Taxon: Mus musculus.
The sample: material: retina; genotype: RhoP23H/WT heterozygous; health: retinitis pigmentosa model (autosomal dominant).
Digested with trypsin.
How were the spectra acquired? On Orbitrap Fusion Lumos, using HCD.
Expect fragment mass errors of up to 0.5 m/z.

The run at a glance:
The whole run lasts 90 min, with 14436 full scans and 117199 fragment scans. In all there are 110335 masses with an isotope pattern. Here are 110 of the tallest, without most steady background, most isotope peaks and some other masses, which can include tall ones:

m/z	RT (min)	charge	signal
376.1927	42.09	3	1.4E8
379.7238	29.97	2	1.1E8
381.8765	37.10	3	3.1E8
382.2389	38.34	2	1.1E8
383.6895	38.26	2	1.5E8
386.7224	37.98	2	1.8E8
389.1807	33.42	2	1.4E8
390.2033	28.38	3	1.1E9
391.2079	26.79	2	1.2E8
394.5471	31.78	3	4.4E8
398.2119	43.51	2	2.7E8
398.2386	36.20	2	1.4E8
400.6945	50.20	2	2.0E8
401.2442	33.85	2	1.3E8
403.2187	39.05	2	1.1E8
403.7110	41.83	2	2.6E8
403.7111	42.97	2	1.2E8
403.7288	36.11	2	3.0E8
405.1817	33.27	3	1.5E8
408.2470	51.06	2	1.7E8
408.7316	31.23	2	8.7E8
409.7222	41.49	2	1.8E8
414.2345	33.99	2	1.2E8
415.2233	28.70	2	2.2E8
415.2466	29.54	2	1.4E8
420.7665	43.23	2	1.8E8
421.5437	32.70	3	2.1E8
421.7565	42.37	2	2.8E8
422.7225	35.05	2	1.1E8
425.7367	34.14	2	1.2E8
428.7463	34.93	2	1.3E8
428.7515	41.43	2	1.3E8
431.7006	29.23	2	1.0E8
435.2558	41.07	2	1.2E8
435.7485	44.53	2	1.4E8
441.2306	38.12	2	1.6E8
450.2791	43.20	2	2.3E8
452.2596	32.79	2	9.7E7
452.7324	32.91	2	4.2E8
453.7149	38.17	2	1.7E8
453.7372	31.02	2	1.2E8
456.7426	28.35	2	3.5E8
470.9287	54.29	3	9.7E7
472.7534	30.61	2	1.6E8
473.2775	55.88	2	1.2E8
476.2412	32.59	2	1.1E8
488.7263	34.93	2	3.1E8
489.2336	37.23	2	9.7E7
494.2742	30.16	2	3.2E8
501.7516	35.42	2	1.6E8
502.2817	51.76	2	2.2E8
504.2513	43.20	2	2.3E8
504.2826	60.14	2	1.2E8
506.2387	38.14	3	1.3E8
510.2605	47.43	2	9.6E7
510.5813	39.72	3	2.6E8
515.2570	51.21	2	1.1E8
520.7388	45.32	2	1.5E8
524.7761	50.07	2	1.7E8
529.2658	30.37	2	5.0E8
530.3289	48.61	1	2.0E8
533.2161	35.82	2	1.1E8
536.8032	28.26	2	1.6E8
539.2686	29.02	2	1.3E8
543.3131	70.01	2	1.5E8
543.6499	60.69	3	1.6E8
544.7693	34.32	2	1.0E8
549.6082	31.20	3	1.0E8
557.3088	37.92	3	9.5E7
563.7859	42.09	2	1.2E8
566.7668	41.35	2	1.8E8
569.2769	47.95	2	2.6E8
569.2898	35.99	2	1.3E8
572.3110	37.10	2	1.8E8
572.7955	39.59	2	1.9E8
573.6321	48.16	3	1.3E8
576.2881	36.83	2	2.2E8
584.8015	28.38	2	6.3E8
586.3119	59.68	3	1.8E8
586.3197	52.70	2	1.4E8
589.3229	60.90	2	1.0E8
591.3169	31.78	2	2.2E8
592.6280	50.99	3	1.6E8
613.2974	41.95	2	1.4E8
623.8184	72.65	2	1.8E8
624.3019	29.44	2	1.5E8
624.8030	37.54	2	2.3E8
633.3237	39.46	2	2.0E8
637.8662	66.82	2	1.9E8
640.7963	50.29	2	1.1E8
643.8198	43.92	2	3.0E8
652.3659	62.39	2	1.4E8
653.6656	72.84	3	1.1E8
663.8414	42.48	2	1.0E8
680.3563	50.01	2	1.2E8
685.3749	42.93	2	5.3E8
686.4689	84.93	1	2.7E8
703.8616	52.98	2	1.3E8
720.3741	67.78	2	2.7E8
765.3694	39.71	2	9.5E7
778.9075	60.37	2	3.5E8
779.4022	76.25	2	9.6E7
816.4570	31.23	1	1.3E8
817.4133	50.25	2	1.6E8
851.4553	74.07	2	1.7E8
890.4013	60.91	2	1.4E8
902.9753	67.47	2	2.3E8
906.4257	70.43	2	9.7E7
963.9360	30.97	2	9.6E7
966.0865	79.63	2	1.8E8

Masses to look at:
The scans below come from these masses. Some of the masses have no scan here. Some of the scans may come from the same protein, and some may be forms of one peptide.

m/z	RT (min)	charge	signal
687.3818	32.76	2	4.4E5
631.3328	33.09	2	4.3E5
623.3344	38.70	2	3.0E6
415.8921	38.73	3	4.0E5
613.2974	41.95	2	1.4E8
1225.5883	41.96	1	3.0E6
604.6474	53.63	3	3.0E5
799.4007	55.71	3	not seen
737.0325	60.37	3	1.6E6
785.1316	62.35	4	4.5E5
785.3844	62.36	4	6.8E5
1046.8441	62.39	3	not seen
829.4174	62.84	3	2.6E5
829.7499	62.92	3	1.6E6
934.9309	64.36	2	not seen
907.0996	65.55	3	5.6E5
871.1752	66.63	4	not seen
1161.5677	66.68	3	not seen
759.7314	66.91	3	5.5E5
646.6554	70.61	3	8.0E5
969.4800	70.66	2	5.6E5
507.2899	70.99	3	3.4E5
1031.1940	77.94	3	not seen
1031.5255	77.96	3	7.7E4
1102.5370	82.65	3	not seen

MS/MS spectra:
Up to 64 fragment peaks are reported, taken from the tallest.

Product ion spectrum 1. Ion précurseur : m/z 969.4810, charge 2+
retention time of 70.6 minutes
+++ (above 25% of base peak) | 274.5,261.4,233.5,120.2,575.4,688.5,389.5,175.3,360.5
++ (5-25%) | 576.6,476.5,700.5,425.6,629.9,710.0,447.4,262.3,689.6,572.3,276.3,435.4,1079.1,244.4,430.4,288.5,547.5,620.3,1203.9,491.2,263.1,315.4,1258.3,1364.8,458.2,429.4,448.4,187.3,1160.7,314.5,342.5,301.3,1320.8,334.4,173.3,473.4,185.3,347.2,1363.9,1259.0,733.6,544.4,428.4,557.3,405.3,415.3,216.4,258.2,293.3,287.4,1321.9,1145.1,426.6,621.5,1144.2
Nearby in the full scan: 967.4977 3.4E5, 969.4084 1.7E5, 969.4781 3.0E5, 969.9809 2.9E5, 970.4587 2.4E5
Candidate peptides:
#1 LFVSGAC(cam)DASAK(carb)LWDVR, 90%
Assignments: y1 175.3; y2 274.5; y3 389.5; y5 688.5; y10 1203.9; b2 261.4; b3 360.5; b4 447.4; b3-H2O 342.5; b4-H2O 429.4; a2 233.5; a5 476.5; a6 547.5; y4 or b6 575.4; immonium F 120.2; y5 isotope 689.6

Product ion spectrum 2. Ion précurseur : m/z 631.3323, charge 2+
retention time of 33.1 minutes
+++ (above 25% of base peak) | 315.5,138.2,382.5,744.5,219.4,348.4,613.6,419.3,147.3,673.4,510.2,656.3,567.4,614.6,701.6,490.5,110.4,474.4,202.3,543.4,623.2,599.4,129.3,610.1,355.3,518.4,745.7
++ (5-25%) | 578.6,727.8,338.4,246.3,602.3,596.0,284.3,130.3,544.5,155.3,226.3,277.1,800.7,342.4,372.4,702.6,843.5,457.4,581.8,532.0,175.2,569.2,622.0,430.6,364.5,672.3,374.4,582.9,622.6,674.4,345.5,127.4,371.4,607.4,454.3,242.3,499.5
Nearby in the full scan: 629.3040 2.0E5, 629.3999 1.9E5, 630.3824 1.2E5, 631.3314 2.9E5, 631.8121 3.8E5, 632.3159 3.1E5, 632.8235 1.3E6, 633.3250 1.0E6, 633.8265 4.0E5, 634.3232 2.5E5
Candidate peptides:
#1 AM(ox)EAVAAQGK(carb)VK, 75%
#2 another sequence or form, 25%
Assignments: y1 147.3; y2 246.3; y4 474.4; y6 673.4; y7 744.5; y8 843.5; y11++ 596.0; b2 219.4; b3 348.4; b4 419.3; b5 518.4; y1-H2O 129.3; y4-NH3 457.4; precursor-H2O++ 622.6; y6 isotope 674.4; y7 isotope 745.7

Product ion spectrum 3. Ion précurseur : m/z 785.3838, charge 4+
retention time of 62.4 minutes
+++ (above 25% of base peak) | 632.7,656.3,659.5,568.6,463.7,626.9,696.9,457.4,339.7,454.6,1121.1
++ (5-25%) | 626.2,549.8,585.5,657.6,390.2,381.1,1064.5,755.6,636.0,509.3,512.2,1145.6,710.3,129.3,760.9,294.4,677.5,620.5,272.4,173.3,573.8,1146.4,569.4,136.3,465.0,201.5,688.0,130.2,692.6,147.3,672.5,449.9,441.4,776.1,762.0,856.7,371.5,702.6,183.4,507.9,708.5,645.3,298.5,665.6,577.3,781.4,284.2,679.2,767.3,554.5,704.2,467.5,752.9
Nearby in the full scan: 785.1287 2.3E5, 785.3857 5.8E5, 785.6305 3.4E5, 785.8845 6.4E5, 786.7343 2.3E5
Candidate peptides:
#1 RPASHQ(deam)TFPLQQESGQTVEC(cam)TVAQYFK, 65%
#2 RPASHQTFPLQQESGQTVEC(cam)TVAQYFK selected as M+1, 15%
#3 another sequence or form, 20%
Assignments, taking the likeliest candidate: y1 147.3; y2 294.4; y3 457.4; y4 585.5; y5 656.3; y6 755.6; y7 856.7; y9 1145.6; b8++ 463.7; b12++ 696.9; b17+++ 632.7; a1 or y1-H2O 129.3; immonium Y 136.3; y9 isotope 1146.4

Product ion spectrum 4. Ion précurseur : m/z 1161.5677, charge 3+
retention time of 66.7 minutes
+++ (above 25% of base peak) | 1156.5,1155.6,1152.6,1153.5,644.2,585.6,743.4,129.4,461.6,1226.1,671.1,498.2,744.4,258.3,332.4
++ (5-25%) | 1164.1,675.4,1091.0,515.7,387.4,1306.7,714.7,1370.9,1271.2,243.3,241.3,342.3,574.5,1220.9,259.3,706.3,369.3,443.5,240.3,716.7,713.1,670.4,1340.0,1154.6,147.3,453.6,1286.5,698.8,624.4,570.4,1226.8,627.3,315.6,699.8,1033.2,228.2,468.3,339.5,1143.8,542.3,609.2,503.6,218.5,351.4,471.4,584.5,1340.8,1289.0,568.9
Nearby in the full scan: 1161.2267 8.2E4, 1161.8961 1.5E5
Candidate peptides:
#1 KEEQEVQATLESEEVDLNAGLHGN(deam)WTLENAK, 75%
#2 KEEQEVQATLESEEVDLN(deam)AGLHGNWTLENAK, 5%
#3 another sequence or form, 20%
Localization is not certain.
Assignments, taking the likeliest candidate: y1 147.3; y2 218.5; y3 332.4; y4 461.6; y5 574.5; y6 675.4; y12++ 671.1; y16+++ 585.6; y21++ 1164.1; y22++ 1220.9; y23++ 1271.2; y24++ 1306.7; y25++ 1370.9; y28+++ 1033.2; b2 258.3; b3 387.4; b5 644.2; b6 743.4; b10 1156.5; b22++ 1226.1; y10-H2O 1152.6; b2-H2O 240.3; b2-NH3 241.3; b3-H2O 369.3; b5-NH3 627.3; y1-H2O or b2++ 129.4

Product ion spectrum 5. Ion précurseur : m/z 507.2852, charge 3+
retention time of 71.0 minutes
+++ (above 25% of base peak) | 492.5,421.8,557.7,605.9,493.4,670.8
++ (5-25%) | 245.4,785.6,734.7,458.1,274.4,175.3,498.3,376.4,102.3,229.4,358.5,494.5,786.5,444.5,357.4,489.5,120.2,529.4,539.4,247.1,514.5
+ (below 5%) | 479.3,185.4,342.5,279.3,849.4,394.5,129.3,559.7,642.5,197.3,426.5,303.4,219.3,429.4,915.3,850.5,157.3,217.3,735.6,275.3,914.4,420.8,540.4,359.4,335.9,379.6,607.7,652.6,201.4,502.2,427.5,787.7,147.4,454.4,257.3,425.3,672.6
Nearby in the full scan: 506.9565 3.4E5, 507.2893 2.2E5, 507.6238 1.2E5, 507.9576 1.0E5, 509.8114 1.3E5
Candidate peptides: not identified

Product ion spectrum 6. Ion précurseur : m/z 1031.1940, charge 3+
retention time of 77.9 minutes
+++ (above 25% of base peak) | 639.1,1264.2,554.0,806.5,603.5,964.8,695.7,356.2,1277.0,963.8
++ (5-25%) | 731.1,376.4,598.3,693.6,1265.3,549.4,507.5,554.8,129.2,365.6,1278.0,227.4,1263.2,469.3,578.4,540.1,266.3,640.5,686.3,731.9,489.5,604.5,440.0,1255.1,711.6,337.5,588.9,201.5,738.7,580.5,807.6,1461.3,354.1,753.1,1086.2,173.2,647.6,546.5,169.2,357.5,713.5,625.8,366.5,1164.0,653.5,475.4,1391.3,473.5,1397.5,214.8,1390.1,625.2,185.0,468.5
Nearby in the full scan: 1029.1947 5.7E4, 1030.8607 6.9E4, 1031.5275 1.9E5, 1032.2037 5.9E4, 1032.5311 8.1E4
Candidate peptides:
#1 KGPAPELQGVEVALAPEELELDPMAMTQK, 99%
Assignments: y3 376.4; y4 507.5; y5 578.4; y7 806.5; b6 580.5; b7 693.6; b9++ 440.0; b11++ 554.0; b12++ 603.5; b14 1390.1; b14++ 695.7; b15++ 731.1; b21++ 1086.2; y1-H2O 129.2; b3-NH3 266.3; b4-NH3 337.5; b10++ or y4-H2O 489.5; b13++ or y11++ 639.1; b13 or y11 1277.0; y7 isotope 807.6

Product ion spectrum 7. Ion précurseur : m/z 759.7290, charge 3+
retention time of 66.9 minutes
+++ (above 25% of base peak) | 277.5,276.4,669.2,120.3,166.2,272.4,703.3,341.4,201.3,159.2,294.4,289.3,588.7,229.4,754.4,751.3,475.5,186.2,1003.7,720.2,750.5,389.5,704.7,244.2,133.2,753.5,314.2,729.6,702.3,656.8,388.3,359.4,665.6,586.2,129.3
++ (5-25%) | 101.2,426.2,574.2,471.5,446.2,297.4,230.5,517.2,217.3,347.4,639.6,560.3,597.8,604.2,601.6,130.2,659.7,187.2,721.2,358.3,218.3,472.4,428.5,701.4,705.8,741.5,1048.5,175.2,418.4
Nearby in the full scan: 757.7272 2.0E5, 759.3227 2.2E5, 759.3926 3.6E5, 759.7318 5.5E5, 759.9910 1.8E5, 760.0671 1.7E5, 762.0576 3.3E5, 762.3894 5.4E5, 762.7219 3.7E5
Candidate peptides: not identified

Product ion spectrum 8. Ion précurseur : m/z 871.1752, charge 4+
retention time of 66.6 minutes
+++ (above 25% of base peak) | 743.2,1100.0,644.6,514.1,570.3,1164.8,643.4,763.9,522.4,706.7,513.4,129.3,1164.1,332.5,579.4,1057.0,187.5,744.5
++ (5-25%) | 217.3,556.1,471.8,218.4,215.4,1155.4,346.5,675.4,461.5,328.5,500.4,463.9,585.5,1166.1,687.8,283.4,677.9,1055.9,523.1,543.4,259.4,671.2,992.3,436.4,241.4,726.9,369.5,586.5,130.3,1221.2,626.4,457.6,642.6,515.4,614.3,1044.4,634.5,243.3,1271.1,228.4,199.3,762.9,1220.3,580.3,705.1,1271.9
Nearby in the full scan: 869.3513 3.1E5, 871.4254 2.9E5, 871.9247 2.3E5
Candidate peptides:
#1 KEEQEVQATLESEEVDLNAGLHGNWTLENAK, 99%
Assignments: y3 332.5; y4 461.5; y6 675.4; y19++ 1055.9; y22++ 1220.3; y23++ 1271.1; b4 515.4; b5 644.6; b7++ 436.4; b9++ 522.4; b11++ 643.4; y1-H2O 129.3; b2-NH3 241.4; y16+++ or y10++ 585.5

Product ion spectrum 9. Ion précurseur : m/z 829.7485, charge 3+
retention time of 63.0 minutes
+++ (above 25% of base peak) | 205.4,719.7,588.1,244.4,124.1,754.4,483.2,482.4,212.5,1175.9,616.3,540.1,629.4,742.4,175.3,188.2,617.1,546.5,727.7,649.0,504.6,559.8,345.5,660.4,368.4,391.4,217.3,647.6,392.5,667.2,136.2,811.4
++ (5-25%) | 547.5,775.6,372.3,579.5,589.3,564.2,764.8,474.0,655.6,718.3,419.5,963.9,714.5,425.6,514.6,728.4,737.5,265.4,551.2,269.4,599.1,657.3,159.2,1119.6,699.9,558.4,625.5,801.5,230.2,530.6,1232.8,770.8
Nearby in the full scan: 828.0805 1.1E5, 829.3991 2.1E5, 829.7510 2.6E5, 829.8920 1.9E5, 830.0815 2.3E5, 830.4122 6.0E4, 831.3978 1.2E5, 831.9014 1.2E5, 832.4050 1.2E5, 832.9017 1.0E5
Candidate peptides:
#1 EYQPHVIVSTTGPNPFNTLTDR selected as M+1, 60%
#2 EYQPHVIVSTTGPN(deam)PFNTLTDR, 25%
#3 another sequence or form, 15%
A deamidated peptide is hard to tell from a heavier isotope of the unmodified one.
Assignments, taking the likeliest candidate: y1 175.3; y3 391.4; y4 504.6; y6 719.7; y8 963.9; y8++ 482.4; y10++ 588.1; y11++ 616.3; y12++ 667.2; b5 655.6; b6 754.4; b15++ 811.4; b6-NH3 737.5; a2 265.4; b12++ or y18+++ 657.3; immonium Y 136.2

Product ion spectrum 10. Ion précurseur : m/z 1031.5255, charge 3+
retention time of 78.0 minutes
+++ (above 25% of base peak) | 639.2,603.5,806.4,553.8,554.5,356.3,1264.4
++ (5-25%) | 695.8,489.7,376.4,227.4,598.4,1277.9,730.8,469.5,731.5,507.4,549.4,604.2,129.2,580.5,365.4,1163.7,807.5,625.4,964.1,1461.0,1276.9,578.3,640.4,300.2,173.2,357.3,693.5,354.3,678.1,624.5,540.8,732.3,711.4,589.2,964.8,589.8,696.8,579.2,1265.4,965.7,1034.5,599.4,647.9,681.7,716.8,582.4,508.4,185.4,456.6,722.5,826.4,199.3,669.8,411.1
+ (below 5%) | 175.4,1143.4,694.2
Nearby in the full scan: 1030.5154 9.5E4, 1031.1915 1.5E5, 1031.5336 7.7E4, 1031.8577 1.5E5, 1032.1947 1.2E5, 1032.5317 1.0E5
Candidate peptides:
#1 KGPAPELQGVEVALAPEELELDPMAMTQK selected as M+1, 60%
#2 KGPAPELQ(deam)GVEVALAPEELELDPMAMTQK, 25%
#3 another sequence or form, 15%
A deamidated peptide is hard to tell from a heavier isotope of the unmodified one.
Assignments, taking the likeliest candidate: y3 376.4; y4 507.4; y5 578.3; y7 806.4; y9 1034.5; y10 1163.7; y10++ 582.4; b4 354.3; b6 580.5; b7 693.5; b10++ 489.7; b11++ 553.8; b12++ 603.5; b14++ 695.8; b15 1461.0; b15++ 730.8; y1-H2O 129.2; b13++ or y11++ 639.2; b13 or y11 1276.9; y4 isotope 508.4; y7 isotope 807.5

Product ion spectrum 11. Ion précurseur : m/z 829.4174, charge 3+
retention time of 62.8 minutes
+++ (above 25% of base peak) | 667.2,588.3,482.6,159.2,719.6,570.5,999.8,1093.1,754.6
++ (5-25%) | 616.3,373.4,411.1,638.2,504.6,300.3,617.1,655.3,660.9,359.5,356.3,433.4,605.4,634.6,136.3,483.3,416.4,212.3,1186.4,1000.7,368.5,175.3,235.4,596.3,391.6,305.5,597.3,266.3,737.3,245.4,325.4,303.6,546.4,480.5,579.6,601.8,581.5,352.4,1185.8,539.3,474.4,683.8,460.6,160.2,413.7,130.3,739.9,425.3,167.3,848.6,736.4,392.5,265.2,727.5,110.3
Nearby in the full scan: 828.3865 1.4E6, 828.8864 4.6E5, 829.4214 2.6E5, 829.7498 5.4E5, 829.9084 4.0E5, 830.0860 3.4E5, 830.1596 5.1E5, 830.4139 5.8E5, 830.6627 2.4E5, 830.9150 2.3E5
Candidate peptides:
#1 EYQPHVIVSTTGPNPFNTLTDR, 99%
Assignments: y1 175.3; y3 391.6; y4 504.6; y5 605.4; y5++ 303.6; y6 719.6; y8++ 482.6; y10++ 588.3; y11++ 616.3; y12++ 667.2; b5 655.3; b6 754.6; y3-H2O 373.4; y7-H2O 848.6; a2 265.2; immonium H 110.3; immonium Y 136.3

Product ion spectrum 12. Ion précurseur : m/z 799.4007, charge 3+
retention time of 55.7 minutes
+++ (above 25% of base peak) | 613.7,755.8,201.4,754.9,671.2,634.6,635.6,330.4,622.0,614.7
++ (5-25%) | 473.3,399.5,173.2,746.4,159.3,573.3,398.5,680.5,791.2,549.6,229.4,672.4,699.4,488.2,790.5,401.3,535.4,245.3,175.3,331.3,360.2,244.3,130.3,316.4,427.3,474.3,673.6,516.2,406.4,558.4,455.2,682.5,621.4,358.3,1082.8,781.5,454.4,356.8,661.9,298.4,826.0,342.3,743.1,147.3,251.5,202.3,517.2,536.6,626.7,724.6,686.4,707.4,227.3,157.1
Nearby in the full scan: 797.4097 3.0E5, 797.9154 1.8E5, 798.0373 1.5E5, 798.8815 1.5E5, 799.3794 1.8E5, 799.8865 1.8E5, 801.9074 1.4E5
Candidate peptides:
#1 LDEDLC(cam)AAPAN(deam)GGSVSRPPVTLR, 85%
#2 another sequence or form, 15%
Assignments: y1 175.3; y6 682.5; y12++ 613.7; y13++ 671.2; y15++ 754.9; y16++ 790.5; y17++ 826.0; b2 229.4; b3 358.3; b4 473.3; b6 746.4; y1-H2O 157.1; b4-H2O 455.2; b13-H2O++ 634.6; a2 201.4

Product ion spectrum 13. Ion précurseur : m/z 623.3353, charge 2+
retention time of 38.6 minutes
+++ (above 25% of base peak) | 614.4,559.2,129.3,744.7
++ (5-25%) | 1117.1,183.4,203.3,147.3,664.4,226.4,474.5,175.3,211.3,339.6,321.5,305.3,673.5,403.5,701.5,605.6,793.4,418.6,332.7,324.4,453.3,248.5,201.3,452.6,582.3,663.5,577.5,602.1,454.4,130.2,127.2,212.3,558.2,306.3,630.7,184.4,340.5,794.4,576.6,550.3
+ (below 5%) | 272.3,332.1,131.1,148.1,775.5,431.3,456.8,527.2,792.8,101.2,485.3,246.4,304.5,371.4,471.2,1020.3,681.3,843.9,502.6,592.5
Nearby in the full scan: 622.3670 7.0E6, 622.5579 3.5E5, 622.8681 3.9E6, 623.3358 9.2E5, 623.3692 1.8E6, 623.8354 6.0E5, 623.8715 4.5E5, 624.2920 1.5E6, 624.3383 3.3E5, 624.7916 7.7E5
Candidate peptides:
#1 AMEAVAAQGK(carb)VK, 85%
#2 another sequence or form, 15%
Assignments: y1 147.3; y2 246.4; y4 474.5; y6 673.5; y7 744.7; b2 203.3; b4 403.5; b5 502.6; y1-H2O 129.3; a2 175.3; a3 304.5; precursor-H2O++ 614.4

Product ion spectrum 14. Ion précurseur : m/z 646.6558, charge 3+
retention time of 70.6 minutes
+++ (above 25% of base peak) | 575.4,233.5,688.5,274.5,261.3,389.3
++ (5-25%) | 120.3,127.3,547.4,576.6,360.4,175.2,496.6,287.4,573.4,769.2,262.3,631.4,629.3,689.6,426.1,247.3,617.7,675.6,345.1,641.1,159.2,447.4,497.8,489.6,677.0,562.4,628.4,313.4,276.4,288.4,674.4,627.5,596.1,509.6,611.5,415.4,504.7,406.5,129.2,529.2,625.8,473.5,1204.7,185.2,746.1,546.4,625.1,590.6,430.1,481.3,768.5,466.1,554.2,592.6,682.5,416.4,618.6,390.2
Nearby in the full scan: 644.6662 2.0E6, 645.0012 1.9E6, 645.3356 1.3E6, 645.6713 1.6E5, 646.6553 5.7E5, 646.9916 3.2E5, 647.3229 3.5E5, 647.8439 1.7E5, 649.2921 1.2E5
Same neutral mass as scan 1, at another charge and at about the same time. Shared peaks include scan 1's b2, b3, b4, y1, y2, y3 and y5.
Candidate peptides:
#1 LFVSGAC(cam)DASAK(carb)LWDVR, 90%
Assignments: y1 175.2; y2 274.5; y3 389.3; y5 688.5; y7++ 466.1; y8++ 509.6; b2 261.3; b3 360.4; b4 447.4; b8++ 426.1; b10++ 504.7; b12++ 625.8; a2 233.5; a6 547.4; y4 or b6 575.4; precursor-H2O+++ 641.1; immonium F 120.3; immonium W 159.2; y3 isotope 390.2; y5 isotope 689.6

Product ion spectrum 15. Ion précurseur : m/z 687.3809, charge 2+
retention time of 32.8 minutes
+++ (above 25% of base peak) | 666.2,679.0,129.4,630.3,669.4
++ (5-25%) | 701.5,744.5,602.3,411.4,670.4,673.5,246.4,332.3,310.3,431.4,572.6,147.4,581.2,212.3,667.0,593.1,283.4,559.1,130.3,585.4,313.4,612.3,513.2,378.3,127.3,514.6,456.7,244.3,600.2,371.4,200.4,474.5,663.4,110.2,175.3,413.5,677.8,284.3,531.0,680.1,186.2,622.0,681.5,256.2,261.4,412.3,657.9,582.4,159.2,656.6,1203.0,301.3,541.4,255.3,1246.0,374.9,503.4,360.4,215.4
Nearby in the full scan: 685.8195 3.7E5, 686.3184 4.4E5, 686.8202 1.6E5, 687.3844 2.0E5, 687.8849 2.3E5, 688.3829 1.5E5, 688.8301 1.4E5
Compared with scan 13, this peptide measures about 128.09 Da heavier. Recurring here: that scan's y1, y2, y4, y6 and y7. Shifted by that mass: that scan's b5 to 630.3 (b6 here).
Candidate peptides:
#1 KAMEAVAAQGK(carb)VK, 85%
#2 another sequence or form, 15%
Assignments: y1 147.4; y2 246.4; y4 474.5; y5 602.3; y6 673.5; y7 744.5; b2 200.4; b6 630.3; b7 701.5; y1-H2O 129.4; y5-NH3 585.4; y6-NH3 656.6; b3-H2O 313.4; b6-H2O 612.3; a5 503.4

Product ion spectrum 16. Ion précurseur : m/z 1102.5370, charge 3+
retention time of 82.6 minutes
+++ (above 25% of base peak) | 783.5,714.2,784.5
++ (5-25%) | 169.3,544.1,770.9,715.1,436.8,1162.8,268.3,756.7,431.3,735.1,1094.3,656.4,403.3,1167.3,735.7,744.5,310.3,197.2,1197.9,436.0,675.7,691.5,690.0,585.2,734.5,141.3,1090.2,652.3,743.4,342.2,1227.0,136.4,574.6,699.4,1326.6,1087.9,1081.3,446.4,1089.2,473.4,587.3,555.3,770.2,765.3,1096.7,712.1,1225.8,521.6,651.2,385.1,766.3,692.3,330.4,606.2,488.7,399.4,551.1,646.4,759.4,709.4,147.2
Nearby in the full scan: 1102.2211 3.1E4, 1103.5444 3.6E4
Candidate peptides:
#1 APVYLFEQVQHNLLSPPFGWASGSQDSSSR selected as M+1, 50%
#2 APVYLFEQVQHN(deam)LLSPPFGWASGSQDSSSR, 15%
#3 APVYLFEQVQ(deam)HNLLSPPFGWASGSQDSSSR, 10%
#4 APVYLFEQ(deam)VQHNLLSPPFGWASGSQDSSSR, 10%
#5 another sequence or form, 15%
Assignments, taking the likeliest candidate: y5 551.1; y14++ 735.1; y15++ 783.5; b2 169.3; b3 268.3; b4 431.3; b6 691.5; b12++ 714.2; b20++ 1162.8; immonium Y 136.4

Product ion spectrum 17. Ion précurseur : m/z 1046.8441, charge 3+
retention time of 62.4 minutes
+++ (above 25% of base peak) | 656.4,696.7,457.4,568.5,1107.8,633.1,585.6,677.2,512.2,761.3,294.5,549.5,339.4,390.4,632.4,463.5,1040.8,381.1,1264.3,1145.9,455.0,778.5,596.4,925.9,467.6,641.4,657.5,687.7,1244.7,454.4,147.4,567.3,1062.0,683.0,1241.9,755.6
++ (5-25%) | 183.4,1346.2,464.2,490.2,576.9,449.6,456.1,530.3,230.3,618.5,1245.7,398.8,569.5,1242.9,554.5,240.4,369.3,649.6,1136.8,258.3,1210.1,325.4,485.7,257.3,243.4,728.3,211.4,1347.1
Candidate peptides:
#1 RPASHQTFPLQQESGQTVEC(cam)TVAQYFK selected as M+1, 50%
#2 RPASHQTFPLQ(deam)QESGQTVEC(cam)TVAQYFK, 15%
#3 RPASHQTFPLQQ(deam)ESGQTVEC(cam)TVAQYFK, 15%
#4 another sequence or form, 20%
Assignments, taking the likeliest candidate: y1 147.4; y2 294.5; y3 457.4; y4 585.6; y5 656.4; y6 755.6; y9 1145.9; y10 1244.7; b3 325.4; b5 549.5; b6++ 339.4; b7 778.5; b8++ 463.5; b9++ 512.2; b12++ 696.7; b13++ 761.3; b19++ 1062.0; b22++ 1241.9; y4-H2O 567.3; b17+++ or b11++ 632.4; precursor-H2O+++ 1040.8; y5 isotope 657.5; y10 isotope 1245.7

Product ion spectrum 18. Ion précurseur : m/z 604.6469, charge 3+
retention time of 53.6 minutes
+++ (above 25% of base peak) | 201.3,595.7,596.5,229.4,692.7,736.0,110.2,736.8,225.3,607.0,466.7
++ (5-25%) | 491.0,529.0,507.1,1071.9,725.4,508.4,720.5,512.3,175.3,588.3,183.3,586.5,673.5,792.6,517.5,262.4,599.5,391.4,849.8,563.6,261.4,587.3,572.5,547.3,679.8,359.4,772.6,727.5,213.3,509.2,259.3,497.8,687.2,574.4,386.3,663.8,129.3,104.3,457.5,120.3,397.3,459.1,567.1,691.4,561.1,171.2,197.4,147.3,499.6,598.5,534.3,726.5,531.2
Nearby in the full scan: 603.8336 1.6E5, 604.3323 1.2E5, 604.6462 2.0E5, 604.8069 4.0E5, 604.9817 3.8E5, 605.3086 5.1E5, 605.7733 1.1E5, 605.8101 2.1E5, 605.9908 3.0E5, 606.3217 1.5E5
Candidate peptides:
#1 IDLSGNSISSIHNDALR, 99%
Assignments: y1 175.3; y3 359.4; y5 588.3; y6 725.4; y9++ 507.1; y10++ 563.6; y11++ 607.0; y12++ 663.8; y13++ 692.7; y14++ 736.0; y15++ 792.6; b2 229.4; b7 687.2; a2 201.3; immonium H 110.2; y6 isotope 726.5

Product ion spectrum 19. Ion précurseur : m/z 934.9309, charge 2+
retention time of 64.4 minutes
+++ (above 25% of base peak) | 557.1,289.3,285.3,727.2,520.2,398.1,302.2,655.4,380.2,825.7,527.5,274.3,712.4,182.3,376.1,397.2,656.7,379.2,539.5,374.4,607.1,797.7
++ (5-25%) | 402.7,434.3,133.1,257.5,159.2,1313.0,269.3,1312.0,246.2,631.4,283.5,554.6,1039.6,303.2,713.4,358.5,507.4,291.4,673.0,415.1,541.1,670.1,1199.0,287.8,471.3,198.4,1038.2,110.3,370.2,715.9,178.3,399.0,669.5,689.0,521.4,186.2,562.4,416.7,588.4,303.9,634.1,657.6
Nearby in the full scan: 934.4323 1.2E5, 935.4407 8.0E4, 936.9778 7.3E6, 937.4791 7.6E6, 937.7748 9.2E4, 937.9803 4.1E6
Candidate peptides: unassigned

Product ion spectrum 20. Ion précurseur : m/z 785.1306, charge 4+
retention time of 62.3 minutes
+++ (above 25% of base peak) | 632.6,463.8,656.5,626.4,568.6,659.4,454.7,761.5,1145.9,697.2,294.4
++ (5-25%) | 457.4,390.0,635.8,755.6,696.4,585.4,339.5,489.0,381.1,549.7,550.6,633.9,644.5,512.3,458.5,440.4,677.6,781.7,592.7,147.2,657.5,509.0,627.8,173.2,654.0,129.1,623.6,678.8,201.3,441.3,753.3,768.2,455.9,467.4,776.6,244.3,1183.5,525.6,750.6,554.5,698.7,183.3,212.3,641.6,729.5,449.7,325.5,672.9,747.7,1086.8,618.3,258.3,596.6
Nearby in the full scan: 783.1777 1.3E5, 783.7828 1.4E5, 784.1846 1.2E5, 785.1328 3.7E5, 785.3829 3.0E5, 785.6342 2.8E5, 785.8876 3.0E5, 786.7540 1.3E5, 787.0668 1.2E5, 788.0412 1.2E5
Candidate peptides:
#1 RPASHQTFPLQQESGQTVEC(cam)TVAQYFK, 99%
Assignments: y1 147.2; y2 294.4; y3 457.4; y4 585.4; y5 656.5; y6 755.6; y8++ 509.0; b6 677.6; b6++ 339.5; b7++ 390.0; b10++ 568.6; b11++ 632.6; a7 750.6; b6-H2O or b18-H2O+++ 659.4; y5 isotope 657.5

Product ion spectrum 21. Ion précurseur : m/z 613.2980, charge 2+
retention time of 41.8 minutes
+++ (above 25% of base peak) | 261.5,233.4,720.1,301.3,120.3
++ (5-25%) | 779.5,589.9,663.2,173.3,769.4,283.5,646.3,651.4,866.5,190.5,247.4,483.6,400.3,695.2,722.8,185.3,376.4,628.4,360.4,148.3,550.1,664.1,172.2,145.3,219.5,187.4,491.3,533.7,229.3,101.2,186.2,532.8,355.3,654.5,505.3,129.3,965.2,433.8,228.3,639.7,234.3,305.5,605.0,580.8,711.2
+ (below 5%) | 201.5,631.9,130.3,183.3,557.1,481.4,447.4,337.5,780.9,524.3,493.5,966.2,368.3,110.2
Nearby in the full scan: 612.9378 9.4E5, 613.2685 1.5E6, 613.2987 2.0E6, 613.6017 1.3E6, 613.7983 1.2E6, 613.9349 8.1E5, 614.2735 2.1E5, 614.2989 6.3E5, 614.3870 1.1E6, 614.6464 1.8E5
Against scan 14, this peptide measures about 712.36 Da lighter. Shared peaks include that scan's b2, b3 and b4.
Candidate peptides:
#1 LFVSGAC(cam)DASAK, 99%
Assignments: y4 376.4; y5 491.3; y6 651.4; y8 779.5; y9 866.5; y9++ 433.8; y10++ 483.6; y11++ 557.1; b2 261.5; b3 360.4; b4 447.4; y1-H2O 129.3; a2 233.4; immonium F 120.3

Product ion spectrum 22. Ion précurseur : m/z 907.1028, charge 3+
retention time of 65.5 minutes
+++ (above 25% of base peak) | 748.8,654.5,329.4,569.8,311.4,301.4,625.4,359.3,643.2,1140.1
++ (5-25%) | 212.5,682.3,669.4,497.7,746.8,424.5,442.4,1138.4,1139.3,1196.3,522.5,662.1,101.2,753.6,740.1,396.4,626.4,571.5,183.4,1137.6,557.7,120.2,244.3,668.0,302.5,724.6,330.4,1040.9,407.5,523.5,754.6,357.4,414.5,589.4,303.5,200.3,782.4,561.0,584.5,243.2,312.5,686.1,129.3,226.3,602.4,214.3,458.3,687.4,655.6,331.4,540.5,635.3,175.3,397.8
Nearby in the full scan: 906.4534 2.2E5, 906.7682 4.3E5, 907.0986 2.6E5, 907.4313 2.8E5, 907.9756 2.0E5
Candidate peptides:
#1 EAQIFDYNEIPNFPQ(deam)STVQGHAGR, 65%
#2 EAQIFDYNEIPNFPQSTVQ(deam)GHAGR, 10%
#3 EAQIFDYNEIPNFPQSTVQGHAGR selected as M+1, 5%
#4 another sequence or form, 20%
Assignments, taking the likeliest candidate: y1 175.3; y6 625.4; y7 724.6; y11++ 569.8; y14++ 748.8; y21++ 1196.3; b3 329.4; b4 442.4; b5 589.4; y2-H2O 214.3; y14-H2O++ 740.1; b3-H2O 311.4; b4-H2O 424.5; b5-H2O 571.5; b6-NH3 687.4; a3 301.4; immonium F 120.2; y6 isotope 626.4

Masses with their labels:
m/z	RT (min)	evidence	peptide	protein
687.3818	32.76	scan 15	KAMEAVAAQGK(carb)VK	Pgam1
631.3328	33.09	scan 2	AM(ox)EAVAAQGK(carb)VK (uncertain)	Pgam1, if the peptide is right
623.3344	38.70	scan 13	AMEAVAAQGK(carb)VK	Pgam1
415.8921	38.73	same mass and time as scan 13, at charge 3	AMEAVAAQGK(carb)VK	Pgam1
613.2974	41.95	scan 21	LFVSGAC(cam)DASAK	Gnb1
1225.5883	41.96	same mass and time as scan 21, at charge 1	LFVSGAC(cam)DASAK	Gnb1
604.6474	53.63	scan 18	IDLSGNSISSIHNDALR	Optc
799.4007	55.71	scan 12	LDEDLC(cam)AAPAN(deam)GGSVSRPPVTLR	Pcbp4
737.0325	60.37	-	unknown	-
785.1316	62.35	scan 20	RPASHQTFPLQQESGQTVEC(cam)TVAQYFK	Ago2
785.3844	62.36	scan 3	RPASHQ(deam)TFPLQQESGQTVEC(cam)TVAQYFK (modification uncertain)	Ago2
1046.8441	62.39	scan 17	RPASHQTFPLQQESGQTVEC(cam)TVAQYFK selected as M+1 (modification uncertain)	Ago2
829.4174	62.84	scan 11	EYQPHVIVSTTGPNPFNTLTDR	Add1
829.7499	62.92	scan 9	EYQPHVIVSTTGPNPFNTLTDR selected as M+1 (uncertain)	Add1
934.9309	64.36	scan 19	unknown	-
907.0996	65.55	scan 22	EAQIFDYNEIPNFPQ(deam)STVQGHAGR (uncertain)	Pnp, if the peptide is right
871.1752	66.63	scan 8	KEEQEVQATLESEEVDLNAGLHGNWTLENAK	Dhx9
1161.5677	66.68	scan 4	KEEQEVQATLESEEVDLNAGLHGN(deam)WTLENAK (uncertain)	Dhx9, if the peptide is right
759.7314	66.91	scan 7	unknown	-
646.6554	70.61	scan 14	LFVSGAC(cam)DASAK(carb)LWDVR	Gnb1
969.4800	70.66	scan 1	LFVSGAC(cam)DASAK(carb)LWDVR	Gnb1
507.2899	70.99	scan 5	unknown	-
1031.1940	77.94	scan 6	KGPAPELQGVEVALAPEELELDPMAMTQK	Sf3b2
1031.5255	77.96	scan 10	KGPAPELQGVEVALAPEELELDPMAMTQK selected as M+1 (uncertain)	Sf3b2
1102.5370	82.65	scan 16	APVYLFEQVQHNLLSPPFGWASGSQDSSSR selected as M+1 (modification uncertain)	Ubr4

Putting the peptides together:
- Scans 1, 14 and 21: 2 peptides of Guanine nucleotide-binding protein G(I)/G(S)/G(T) subunit beta-1 (Gnb1, P62874). These scans cover residues 198-214 of its 340 residues.
- Scans 13 and 15: 2 peptides of Phosphoglycerate mutase 1 (Pgam1, Q9DBJ1). These scans cover residues 241-253 of its 254 residues. Scan 2 may belong here too.